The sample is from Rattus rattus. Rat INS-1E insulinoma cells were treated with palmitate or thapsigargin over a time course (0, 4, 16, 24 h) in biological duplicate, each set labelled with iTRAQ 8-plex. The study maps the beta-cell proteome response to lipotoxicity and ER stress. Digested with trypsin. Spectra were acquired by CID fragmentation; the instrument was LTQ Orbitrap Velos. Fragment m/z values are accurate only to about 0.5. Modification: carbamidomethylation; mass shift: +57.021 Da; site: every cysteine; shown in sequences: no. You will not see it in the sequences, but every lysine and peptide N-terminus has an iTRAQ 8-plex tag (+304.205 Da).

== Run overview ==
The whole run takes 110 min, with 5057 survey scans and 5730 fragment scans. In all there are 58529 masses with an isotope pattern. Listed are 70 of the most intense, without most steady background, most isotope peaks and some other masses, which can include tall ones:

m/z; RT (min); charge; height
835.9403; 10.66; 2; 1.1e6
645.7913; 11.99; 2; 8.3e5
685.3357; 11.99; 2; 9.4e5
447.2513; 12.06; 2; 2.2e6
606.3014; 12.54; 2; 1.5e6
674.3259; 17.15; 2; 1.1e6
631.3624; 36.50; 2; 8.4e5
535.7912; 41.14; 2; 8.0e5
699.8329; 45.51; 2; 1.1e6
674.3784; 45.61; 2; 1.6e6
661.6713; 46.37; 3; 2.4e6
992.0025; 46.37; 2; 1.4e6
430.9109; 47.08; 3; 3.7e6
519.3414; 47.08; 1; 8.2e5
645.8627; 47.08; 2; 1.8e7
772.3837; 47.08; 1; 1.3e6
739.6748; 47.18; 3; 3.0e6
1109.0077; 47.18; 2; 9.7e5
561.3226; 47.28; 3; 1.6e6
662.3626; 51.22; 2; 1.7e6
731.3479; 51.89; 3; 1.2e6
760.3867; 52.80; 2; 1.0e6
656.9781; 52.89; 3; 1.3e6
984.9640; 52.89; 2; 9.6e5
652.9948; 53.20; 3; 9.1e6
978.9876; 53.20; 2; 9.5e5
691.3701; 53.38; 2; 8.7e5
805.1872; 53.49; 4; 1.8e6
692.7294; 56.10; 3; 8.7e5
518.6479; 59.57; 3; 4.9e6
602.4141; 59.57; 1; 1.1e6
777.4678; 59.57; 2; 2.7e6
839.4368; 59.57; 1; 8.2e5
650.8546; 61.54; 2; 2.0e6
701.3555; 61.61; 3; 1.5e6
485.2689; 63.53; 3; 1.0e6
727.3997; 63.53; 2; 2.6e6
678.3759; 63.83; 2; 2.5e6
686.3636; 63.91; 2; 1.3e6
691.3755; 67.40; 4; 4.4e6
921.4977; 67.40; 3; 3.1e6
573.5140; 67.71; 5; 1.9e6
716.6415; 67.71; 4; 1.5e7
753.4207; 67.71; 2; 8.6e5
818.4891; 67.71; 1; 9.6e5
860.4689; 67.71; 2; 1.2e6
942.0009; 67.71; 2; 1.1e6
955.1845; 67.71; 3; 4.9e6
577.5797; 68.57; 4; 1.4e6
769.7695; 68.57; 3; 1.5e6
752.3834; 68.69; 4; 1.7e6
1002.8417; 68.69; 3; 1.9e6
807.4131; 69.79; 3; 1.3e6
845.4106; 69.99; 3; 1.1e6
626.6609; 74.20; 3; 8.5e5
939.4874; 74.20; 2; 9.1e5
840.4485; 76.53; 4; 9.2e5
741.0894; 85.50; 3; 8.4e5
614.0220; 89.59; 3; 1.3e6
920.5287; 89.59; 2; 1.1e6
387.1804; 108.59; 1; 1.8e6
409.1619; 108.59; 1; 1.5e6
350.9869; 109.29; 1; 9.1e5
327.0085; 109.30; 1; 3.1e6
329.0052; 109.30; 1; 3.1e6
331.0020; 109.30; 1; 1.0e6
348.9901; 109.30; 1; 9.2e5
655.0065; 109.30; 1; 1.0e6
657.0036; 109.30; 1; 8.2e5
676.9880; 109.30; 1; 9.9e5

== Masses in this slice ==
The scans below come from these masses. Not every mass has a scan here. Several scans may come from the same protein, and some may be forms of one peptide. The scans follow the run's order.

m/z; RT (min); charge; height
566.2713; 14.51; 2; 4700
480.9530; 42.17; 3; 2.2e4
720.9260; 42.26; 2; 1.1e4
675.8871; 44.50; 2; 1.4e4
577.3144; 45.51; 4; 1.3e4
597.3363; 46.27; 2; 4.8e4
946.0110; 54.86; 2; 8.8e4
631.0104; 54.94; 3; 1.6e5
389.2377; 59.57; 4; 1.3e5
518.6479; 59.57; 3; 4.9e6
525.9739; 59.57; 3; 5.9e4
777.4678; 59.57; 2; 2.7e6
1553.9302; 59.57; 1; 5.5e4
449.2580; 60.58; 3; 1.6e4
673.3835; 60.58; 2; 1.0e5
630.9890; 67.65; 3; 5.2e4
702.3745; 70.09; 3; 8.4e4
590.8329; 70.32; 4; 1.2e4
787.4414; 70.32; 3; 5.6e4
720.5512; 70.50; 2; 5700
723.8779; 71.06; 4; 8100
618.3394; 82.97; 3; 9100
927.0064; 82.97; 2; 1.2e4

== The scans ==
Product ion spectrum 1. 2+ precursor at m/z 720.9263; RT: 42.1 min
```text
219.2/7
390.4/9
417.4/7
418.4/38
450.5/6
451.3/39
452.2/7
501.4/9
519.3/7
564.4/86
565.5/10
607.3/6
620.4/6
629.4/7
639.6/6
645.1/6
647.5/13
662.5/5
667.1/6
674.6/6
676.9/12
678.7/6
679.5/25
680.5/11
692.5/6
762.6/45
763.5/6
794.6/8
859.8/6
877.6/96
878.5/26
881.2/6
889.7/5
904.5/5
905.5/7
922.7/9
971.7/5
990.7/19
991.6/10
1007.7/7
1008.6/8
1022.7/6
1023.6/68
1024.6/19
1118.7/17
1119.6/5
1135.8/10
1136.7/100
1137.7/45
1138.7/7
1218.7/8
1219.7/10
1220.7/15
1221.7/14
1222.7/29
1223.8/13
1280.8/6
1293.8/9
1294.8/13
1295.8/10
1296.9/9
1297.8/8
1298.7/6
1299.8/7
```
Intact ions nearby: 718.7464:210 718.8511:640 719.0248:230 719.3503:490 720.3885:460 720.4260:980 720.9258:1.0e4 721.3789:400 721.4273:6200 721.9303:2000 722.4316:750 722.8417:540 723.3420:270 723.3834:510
Top candidate: LTQDDIK, probability 99%
Peak labels:
877.6	b_5
564.4	y_2
1023.6	y_6
762.6	b_4
451.3	y_1
418.4	b_1
878.5	b_5 isotope
679.5	y_3
1024.6	y_6 isotope
990.7	b_6
647.5	b_3
680.5	y_3 isotope
565.5	y_2 isotope
991.6	b_6 isotope
390.4	a_1
501.4	b_2-H2O
922.7	y_5
794.6	y_4
905.5	y_5-NH3
629.4	b_3-H2O
519.3	b_2
452.2	y_1 isotope
763.5	b_4 isotope
904.5	y_5-H2O
662.5	y_3-NH3

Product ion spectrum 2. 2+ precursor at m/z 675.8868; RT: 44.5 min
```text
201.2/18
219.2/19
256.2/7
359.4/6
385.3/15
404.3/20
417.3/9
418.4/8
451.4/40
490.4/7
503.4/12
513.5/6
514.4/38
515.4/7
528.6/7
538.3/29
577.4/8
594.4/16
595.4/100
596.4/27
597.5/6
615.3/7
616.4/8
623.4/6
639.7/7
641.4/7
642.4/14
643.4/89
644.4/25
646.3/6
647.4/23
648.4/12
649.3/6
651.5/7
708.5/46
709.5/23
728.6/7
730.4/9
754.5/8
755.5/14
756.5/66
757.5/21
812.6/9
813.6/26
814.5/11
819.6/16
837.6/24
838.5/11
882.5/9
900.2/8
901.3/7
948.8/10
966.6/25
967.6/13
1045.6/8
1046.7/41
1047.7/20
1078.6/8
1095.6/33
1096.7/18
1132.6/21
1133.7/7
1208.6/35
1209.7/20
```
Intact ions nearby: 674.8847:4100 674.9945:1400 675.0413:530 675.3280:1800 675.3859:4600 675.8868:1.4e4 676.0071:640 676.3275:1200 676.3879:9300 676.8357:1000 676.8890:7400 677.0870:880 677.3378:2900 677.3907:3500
Top candidate: not identified

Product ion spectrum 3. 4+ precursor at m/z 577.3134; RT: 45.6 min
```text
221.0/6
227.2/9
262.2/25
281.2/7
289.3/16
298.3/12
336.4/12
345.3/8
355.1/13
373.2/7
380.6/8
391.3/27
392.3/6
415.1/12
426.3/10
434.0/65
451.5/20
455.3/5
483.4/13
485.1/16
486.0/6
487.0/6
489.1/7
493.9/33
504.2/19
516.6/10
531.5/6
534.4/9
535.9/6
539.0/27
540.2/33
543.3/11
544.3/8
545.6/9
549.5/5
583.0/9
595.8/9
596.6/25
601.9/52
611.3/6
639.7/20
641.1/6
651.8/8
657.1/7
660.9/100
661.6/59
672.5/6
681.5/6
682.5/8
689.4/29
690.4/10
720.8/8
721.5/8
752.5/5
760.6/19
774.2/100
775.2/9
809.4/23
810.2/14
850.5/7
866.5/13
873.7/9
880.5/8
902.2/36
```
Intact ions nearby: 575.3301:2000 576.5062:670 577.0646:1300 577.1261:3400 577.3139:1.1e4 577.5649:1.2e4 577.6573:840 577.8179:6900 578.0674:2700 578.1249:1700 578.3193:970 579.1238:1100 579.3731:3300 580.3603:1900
Top candidate: EKPLDEPEAQGLESR, probability 99%
Peak labels:
660.9	b_6++
774.2	b_8++
434.0	b_2++
902.2	b_11++
493.9	y_9++
689.4	y_6
539.0	b_4++
391.3	y_3
596.6	b_5++
262.2	y_2
809.4	b_9++
504.2	y_4
760.6	y_7
866.5	b_2
543.3	y_5-H2O
690.4	y_6 isotope
873.7	b_10++
720.8	y_13++
345.3	y_6++
373.2	y_3-H2O
392.3	y_3 isotope
549.5	y_10-H2O++

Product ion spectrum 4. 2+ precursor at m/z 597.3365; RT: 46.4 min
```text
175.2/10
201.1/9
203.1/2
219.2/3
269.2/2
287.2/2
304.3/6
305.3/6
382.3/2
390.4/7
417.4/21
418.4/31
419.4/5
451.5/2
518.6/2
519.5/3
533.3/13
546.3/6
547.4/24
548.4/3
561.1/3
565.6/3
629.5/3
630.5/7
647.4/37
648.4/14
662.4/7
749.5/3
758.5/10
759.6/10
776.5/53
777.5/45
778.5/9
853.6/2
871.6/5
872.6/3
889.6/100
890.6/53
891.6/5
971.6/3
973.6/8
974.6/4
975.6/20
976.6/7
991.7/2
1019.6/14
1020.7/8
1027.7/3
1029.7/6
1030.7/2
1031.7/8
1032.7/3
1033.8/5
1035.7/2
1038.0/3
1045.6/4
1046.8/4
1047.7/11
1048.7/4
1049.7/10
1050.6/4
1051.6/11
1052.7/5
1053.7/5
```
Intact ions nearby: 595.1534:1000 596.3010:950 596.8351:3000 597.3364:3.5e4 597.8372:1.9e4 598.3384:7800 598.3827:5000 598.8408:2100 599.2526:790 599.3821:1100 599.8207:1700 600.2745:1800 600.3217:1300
Top candidate: LETEIER, probability 99%
Peak labels:
776.5	y_6
647.4	y_5
418.4	b_1
547.4	b_2
417.4	y_3
1019.6	b_6
648.4	b_3
758.5	y_6-H2O
175.2	y_1
1020.7	b_6 isotope
390.4	a_1
546.3	y_4
304.3	y_2
419.4	b_1 isotope
548.4	b_2 isotope
629.5	y_5-H2O
749.5	a_4
519.5	a_2
287.2	y_2-NH3

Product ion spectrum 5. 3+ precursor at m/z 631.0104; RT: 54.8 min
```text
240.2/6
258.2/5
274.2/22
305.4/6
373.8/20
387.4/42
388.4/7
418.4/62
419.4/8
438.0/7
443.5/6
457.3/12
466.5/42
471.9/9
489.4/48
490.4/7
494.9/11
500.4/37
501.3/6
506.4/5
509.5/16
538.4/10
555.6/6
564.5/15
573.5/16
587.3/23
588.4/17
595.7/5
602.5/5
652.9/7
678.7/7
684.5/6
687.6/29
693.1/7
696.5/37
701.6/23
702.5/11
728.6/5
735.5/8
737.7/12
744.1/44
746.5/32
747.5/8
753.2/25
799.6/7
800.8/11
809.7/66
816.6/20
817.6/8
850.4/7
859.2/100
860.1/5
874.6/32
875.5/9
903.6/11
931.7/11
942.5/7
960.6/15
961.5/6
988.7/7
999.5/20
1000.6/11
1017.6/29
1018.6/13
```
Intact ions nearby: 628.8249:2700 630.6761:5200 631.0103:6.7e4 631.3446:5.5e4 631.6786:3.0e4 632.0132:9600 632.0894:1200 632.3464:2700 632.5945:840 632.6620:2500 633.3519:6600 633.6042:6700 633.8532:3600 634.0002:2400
Top candidate: LAQEQGGSDNSLLVR, probability 99%
Peak labels:
859.2	b_14++
809.7	b_13++
418.4	b_1
489.4	b_2
744.1	b_12-H2O++
466.5	b_6++
387.4	y_3
696.5	b_11++
500.4	y_4
874.6	b_5
746.5	b_4
687.6	b_11-H2O++
1017.6	y_10
753.2	b_12++
701.6	y_6
274.2	y_2
999.5	y_10-H2O
373.8	b_4++
816.6	y_7
573.5	y_11++
509.5	y_10++
960.6	y_9
564.5	y_11-H2O++
1018.6	y_10 isotope
737.7	y_14++
702.5	y_6 isotope
931.7	b_6
903.6	y_8
494.9	b_7++
1000.6	y_10-H2O isotope
538.4	b_8++
875.5	b_5 isotope
471.9	y_9-H2O++
419.4	b_1 isotope
817.6	y_7 isotope
747.5	b_4 isotope
942.5	y_9-H2O
388.4	y_3 isotope
652.9	b_10++
490.4	b_2 isotope
988.7	b_7
961.5	y_9 isotope
684.5	y_6-NH3
501.3	y_4 isotope

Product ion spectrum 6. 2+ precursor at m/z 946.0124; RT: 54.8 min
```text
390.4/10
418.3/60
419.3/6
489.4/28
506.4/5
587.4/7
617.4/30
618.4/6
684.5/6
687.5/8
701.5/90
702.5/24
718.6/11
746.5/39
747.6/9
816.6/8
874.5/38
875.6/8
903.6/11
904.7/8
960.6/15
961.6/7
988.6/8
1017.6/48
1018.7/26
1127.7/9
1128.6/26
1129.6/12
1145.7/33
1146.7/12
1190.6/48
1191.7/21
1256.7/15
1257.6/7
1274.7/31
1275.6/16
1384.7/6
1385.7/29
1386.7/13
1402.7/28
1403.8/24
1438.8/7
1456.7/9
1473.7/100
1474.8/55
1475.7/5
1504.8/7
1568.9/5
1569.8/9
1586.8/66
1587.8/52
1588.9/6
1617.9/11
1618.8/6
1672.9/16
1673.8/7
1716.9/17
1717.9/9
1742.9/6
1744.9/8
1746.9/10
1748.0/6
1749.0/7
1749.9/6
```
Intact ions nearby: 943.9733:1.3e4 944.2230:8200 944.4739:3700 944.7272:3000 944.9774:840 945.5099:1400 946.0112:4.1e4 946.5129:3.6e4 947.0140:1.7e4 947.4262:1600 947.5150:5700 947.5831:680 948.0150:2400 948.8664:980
Same neutral mass as scan 5, at another charge and at about the same time. The peaks in common include that scan's b_2, b_4, b_5, b_7, y_6, y_7, y_9 and y_10.
Top candidate: LAQEQGGSDNSLLVR, probability 99%
Peak labels:
1473.7	y_14
701.5	y_6
418.3	b_1
1474.8	y_14 isotope
1017.6	y_10
1190.6	b_9
746.5	b_4
874.5	b_5
1145.7	y_11
1274.7	y_12
617.4	b_3
1385.7	y_13-NH3
489.4	b_2
1402.7	y_13
1128.6	y_11-NH3
1018.7	y_10 isotope
702.5	y_6 isotope
1403.8	y_13 isotope
1191.7	b_9 isotope
1716.9	b_14
1275.6	y_12 isotope
1256.7	y_12-H2O
960.6	y_9
1386.7	y_13-NH3 isotope
1146.7	y_11 isotope
1129.6	y_11-NH3 isotope
718.6	a_4
1617.9	b_13
903.6	y_8 or a_6
390.4	a_1
1127.7	y_11-H2O
1717.9	b_14 isotope
1456.7	y_14-NH3
747.6	b_4 isotope
875.6	b_5 isotope
816.6	y_7
988.6	b_7
1504.8	b_12
961.6	y_9 isotope
587.4	y_5
684.5	y_6-NH3
419.3	b_1 isotope
1384.7	y_13-H2O
618.4	b_3 isotope
1618.8	b_13 isotope

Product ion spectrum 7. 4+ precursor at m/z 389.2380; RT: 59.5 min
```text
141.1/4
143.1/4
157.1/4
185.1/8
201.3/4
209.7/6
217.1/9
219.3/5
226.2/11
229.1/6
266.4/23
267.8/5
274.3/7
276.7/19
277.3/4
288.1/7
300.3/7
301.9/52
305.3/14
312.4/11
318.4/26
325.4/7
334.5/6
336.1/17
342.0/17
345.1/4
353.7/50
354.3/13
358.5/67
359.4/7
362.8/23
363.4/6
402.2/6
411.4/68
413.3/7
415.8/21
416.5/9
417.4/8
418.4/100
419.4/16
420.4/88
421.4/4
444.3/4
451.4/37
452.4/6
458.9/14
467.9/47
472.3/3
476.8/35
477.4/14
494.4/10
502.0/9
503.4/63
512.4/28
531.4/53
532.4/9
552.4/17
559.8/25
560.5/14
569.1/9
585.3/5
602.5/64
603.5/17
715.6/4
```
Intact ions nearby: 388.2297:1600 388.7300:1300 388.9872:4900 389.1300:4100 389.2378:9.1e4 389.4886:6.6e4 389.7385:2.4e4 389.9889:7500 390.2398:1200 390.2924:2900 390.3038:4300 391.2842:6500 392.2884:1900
Top candidate: IIALDGDTK, probability 99%
Peak labels:
418.4	b_1
420.4	y_5++
358.5	b_4++
602.5	b_3
503.4	a_2
531.4	b_2
451.4	y_1
476.8	y_6++
512.4	y_7++
362.8	y_4++
415.8	b_5++
276.7	y_2++
552.4	y_2
603.5	b_3 isotope
419.4	b_1 isotope
226.2	y_1++
502.0	b_7++
532.4	b_2 isotope
569.1	y_8++
452.4	y_1 isotope
715.6	b_4

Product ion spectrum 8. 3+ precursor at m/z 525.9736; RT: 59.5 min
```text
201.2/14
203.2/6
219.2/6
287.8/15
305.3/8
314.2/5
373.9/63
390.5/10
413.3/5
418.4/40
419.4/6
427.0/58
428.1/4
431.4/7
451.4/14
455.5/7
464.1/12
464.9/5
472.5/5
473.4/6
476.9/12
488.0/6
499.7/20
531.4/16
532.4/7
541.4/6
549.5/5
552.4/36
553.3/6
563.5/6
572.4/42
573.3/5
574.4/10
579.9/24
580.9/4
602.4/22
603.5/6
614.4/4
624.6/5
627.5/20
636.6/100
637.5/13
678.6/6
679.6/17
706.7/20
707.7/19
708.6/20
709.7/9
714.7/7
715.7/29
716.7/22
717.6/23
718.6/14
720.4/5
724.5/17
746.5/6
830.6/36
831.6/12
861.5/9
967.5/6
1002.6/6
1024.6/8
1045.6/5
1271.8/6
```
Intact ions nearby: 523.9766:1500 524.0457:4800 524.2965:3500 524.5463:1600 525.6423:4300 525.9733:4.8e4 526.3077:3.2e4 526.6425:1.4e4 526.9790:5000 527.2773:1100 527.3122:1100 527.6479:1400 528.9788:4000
Top candidate: not identified

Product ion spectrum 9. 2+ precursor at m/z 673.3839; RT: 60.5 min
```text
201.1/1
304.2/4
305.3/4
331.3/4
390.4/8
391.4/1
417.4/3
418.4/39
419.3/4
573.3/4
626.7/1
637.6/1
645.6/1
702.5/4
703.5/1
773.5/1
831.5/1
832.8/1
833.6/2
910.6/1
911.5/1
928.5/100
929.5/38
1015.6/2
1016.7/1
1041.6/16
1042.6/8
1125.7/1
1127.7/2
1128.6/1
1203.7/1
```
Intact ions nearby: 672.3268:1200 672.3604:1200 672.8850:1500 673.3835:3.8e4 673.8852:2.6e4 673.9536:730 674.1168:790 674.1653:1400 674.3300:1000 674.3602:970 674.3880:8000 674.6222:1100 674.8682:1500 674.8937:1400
Top candidate: IPEELEGVR, probability 99%
Peak labels:
928.5	y_8
418.4	b_1
929.5	y_8 isotope
390.4	a_1
419.3	b_1 isotope
573.3	y_5
331.3	y_3
702.5	y_6
1015.6	b_6
773.5	b_4
1016.7	b_6 isotope
910.6	y_8-H2O
703.5	y_6 isotope

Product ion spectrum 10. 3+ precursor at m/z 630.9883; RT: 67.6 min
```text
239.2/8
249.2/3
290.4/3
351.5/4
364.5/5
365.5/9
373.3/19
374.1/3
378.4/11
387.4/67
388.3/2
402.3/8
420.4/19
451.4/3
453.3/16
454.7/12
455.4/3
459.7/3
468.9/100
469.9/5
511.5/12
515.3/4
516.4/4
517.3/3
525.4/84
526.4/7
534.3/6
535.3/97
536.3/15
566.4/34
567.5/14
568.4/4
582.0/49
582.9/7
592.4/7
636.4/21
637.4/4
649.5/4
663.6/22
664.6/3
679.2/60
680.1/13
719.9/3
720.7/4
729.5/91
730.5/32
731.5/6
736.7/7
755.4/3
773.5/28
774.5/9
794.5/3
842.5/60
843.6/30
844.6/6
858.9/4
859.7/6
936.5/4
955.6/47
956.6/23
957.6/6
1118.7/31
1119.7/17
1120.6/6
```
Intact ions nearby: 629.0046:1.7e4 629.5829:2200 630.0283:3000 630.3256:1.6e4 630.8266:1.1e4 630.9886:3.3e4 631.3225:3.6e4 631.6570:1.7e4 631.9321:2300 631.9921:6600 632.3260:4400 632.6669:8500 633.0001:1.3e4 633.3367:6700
Top candidate: DDTHYLLYIYDR, probability 99%
Peak labels:
468.9	b_5++
535.3	b_2
729.5	y_5
525.4	b_6++
387.4	b_4++
679.2	y_10++
842.5	y_6
582.0	b_7++
955.6	y_7
566.4	y_4
730.5	y_5 isotope
1118.7	y_8
843.6	y_6 isotope
773.5	b_4
956.6	y_7 isotope
663.6	b_8++
636.4	b_3
420.4	b_1
1119.7	y_8 isotope
453.3	y_3
536.3	b_2 isotope
567.5	y_4 isotope
378.4	b_4-H2O++
774.5	b_4 isotope
365.5	y_5++
516.4	b_6-H2O++
637.4	b_3 isotope
936.5	b_5
755.4	b_4-H2O
719.9	b_9++
290.4	y_2

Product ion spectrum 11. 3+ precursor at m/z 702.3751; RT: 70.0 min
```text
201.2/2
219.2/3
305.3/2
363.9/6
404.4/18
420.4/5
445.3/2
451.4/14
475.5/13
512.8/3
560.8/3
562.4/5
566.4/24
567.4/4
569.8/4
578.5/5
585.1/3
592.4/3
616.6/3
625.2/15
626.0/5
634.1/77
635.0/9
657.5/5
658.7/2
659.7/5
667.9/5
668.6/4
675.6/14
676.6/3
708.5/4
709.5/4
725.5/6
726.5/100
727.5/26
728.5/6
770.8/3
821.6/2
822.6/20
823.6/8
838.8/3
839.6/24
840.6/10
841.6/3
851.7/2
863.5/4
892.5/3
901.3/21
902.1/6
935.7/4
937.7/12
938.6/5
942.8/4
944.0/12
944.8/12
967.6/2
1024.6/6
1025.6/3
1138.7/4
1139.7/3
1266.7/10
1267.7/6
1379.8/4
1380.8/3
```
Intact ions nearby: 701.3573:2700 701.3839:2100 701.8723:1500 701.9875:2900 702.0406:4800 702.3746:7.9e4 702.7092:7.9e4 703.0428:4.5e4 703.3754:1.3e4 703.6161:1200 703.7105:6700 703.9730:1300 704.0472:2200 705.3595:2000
Top candidate: VASLFDSNQICDK, probability 99%
Peak labels:
726.5	y_3
634.1	b_9++
727.5	y_3 isotope
839.6	y_4
566.4	y_2
822.6	b_5
404.4	b_1
625.2	b_9-H2O++
675.6	b_4
451.4	y_1
475.5	b_2
937.7	b_6
840.6	y_4 isotope
1266.7	b_9 or y_8-NH3
823.6	b_5 isotope
1024.6	b_7
363.9	y_3++
657.5	b_4-H2O
938.6	b_6 isotope
420.4	y_4++
562.4	b_3
567.4	y_2 isotope
1138.7	b_8
708.5	y_3-H2O
1379.8	b_10
676.6	b_4 isotope
1025.6	b_7 isotope
585.1	y_7++
1139.7	b_8 isotope
1380.8	b_10 isotope
821.6	y_4-H2O
851.7	y_12++
967.6	y_5
658.7	b_4-H2O isotope

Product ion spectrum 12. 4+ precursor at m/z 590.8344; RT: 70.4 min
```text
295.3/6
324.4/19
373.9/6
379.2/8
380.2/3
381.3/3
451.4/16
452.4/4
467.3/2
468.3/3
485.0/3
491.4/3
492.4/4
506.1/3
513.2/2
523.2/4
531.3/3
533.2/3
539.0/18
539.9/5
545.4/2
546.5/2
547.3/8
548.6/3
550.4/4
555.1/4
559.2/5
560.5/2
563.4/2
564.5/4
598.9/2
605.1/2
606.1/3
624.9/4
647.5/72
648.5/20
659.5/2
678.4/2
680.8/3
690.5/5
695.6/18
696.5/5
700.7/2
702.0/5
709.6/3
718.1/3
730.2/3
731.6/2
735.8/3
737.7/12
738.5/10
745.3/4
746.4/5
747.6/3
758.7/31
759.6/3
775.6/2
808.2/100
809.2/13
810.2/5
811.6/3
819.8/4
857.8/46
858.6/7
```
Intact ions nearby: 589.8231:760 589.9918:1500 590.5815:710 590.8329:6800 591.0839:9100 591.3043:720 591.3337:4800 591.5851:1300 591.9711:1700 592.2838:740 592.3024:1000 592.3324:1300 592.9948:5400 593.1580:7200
Top candidate: IEPVEGSRDDIVVPVYLR, probability 99%
Peak labels:
808.2	b_12++
647.5	y_5
857.8	b_13++
758.7	b_11++
648.5	y_5 isotope
324.4	y_5++
451.4	y_3
547.3	b_2
746.4	y_6
452.4	y_3 isotope
550.4	y_4
747.6	y_6 isotope

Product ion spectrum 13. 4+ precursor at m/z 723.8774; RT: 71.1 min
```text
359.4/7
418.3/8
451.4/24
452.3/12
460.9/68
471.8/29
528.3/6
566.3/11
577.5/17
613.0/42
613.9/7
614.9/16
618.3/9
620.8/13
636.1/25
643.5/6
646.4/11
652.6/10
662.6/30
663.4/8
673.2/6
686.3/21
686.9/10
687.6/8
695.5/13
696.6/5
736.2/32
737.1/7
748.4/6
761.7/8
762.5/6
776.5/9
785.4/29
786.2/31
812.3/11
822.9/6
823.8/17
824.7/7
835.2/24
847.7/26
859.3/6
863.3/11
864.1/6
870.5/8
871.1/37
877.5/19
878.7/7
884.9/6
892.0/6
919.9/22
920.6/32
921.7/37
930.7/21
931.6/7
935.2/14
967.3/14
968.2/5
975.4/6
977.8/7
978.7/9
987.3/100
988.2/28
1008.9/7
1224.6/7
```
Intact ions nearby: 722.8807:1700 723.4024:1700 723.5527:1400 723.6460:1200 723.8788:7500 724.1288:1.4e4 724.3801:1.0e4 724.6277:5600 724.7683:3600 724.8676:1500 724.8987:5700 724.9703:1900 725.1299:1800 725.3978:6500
Top candidate: none found

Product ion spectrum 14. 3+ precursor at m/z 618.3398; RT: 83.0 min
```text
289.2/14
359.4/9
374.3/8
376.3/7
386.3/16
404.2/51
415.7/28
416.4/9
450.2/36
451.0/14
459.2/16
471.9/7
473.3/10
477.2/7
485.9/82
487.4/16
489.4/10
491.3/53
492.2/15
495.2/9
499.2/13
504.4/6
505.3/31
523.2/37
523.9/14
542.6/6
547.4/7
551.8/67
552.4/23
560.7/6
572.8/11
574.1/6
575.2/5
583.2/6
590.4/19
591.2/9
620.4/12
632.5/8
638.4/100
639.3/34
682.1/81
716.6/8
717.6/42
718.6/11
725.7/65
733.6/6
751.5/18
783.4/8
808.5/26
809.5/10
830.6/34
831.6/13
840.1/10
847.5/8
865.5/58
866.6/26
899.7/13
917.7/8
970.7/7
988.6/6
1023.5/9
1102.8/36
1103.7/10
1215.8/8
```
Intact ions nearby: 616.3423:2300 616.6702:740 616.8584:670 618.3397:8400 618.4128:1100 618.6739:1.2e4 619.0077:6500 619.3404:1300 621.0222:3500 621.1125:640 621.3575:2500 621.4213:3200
Top candidate: ALEVLSAGGLFSDGGR, probability 99%
Peak labels:
638.4	y_6
682.1	b_11++
551.8	b_9++
725.7	b_12++
865.5	y_9
491.3	y_5
404.2	y_4
717.6	b_4
523.2	b_8++
1102.8	b_9
830.6	b_5
639.3	y_6 isotope
866.6	y_9 isotope
808.5	y_8
590.4	a_3
751.5	y_7
386.3	y_4-H2O
492.2	y_5 isotope
289.2	y_3
831.6	b_5 isotope
899.7	b_6-H2O
620.4	y_6-H2O
718.6	b_4 isotope
1103.7	b_9 isotope
489.4	b_2
840.1	b_15++
809.5	y_8 isotope
473.3	y_5-H2O
359.4	b_4++
1023.5	y_11
716.6	b_12-H2O++
783.4	b_13++
847.5	y_9-H2O
1215.8	b_10
917.7	b_6
376.3	b_1
970.7	b_7-H2O
733.6	y_7-H2O
988.6	b_7

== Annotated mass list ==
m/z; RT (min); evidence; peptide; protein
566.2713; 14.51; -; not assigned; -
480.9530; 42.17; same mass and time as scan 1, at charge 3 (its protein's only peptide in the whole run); LTQDDIK; Trmt6 (rests on one peptide)
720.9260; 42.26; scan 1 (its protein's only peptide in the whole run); LTQDDIK; Trmt6 (rests on one peptide)
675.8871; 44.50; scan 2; not assigned; -
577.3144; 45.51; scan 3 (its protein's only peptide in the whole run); EKPLDEPEAQGLESR; Dido1 (rests on one peptide)
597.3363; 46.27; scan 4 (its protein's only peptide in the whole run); LETEIER; Ttc7b (rests on one peptide)
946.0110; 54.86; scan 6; LAQEQGGSDNSLLVR; Vps51
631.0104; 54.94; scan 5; LAQEQGGSDNSLLVR; Vps51
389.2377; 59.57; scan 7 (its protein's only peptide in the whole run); IIALDGDTK; Tkt (rests on one peptide)
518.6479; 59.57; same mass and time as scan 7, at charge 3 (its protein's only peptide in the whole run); IIALDGDTK; Tkt (rests on one peptide)
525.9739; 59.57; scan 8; not assigned; -
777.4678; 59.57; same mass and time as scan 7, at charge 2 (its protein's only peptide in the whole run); IIALDGDTK; Tkt (rests on one peptide)
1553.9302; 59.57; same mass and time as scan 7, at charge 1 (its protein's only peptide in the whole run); IIALDGDTK; Tkt (rests on one peptide)
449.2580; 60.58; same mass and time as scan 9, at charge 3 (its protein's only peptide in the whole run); IPEELEGVR; Pi4ka (rests on one peptide)
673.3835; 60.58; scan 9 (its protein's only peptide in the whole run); IPEELEGVR; Pi4ka (rests on one peptide)
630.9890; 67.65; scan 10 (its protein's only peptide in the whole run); DDTHYLLYIYDR; Exosc10 (rests on one peptide)
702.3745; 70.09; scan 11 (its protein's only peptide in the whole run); VASLFDSNQICDK; Epm2aip1 (rests on one peptide)
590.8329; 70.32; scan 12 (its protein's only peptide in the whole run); IEPVEGSRDDIVVPVYLR; Usp11 (rests on one peptide)
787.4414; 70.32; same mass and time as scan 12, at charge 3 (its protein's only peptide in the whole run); IEPVEGSRDDIVVPVYLR; Usp11 (rests on one peptide)
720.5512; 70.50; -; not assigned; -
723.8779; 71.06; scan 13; not assigned; -
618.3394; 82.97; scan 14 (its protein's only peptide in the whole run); ALEVLSAGGLFSDGGR; Faah (rests on one peptide)
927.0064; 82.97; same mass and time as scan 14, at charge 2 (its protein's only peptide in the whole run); ALEVLSAGGLFSDGGR; Faah (rests on one peptide)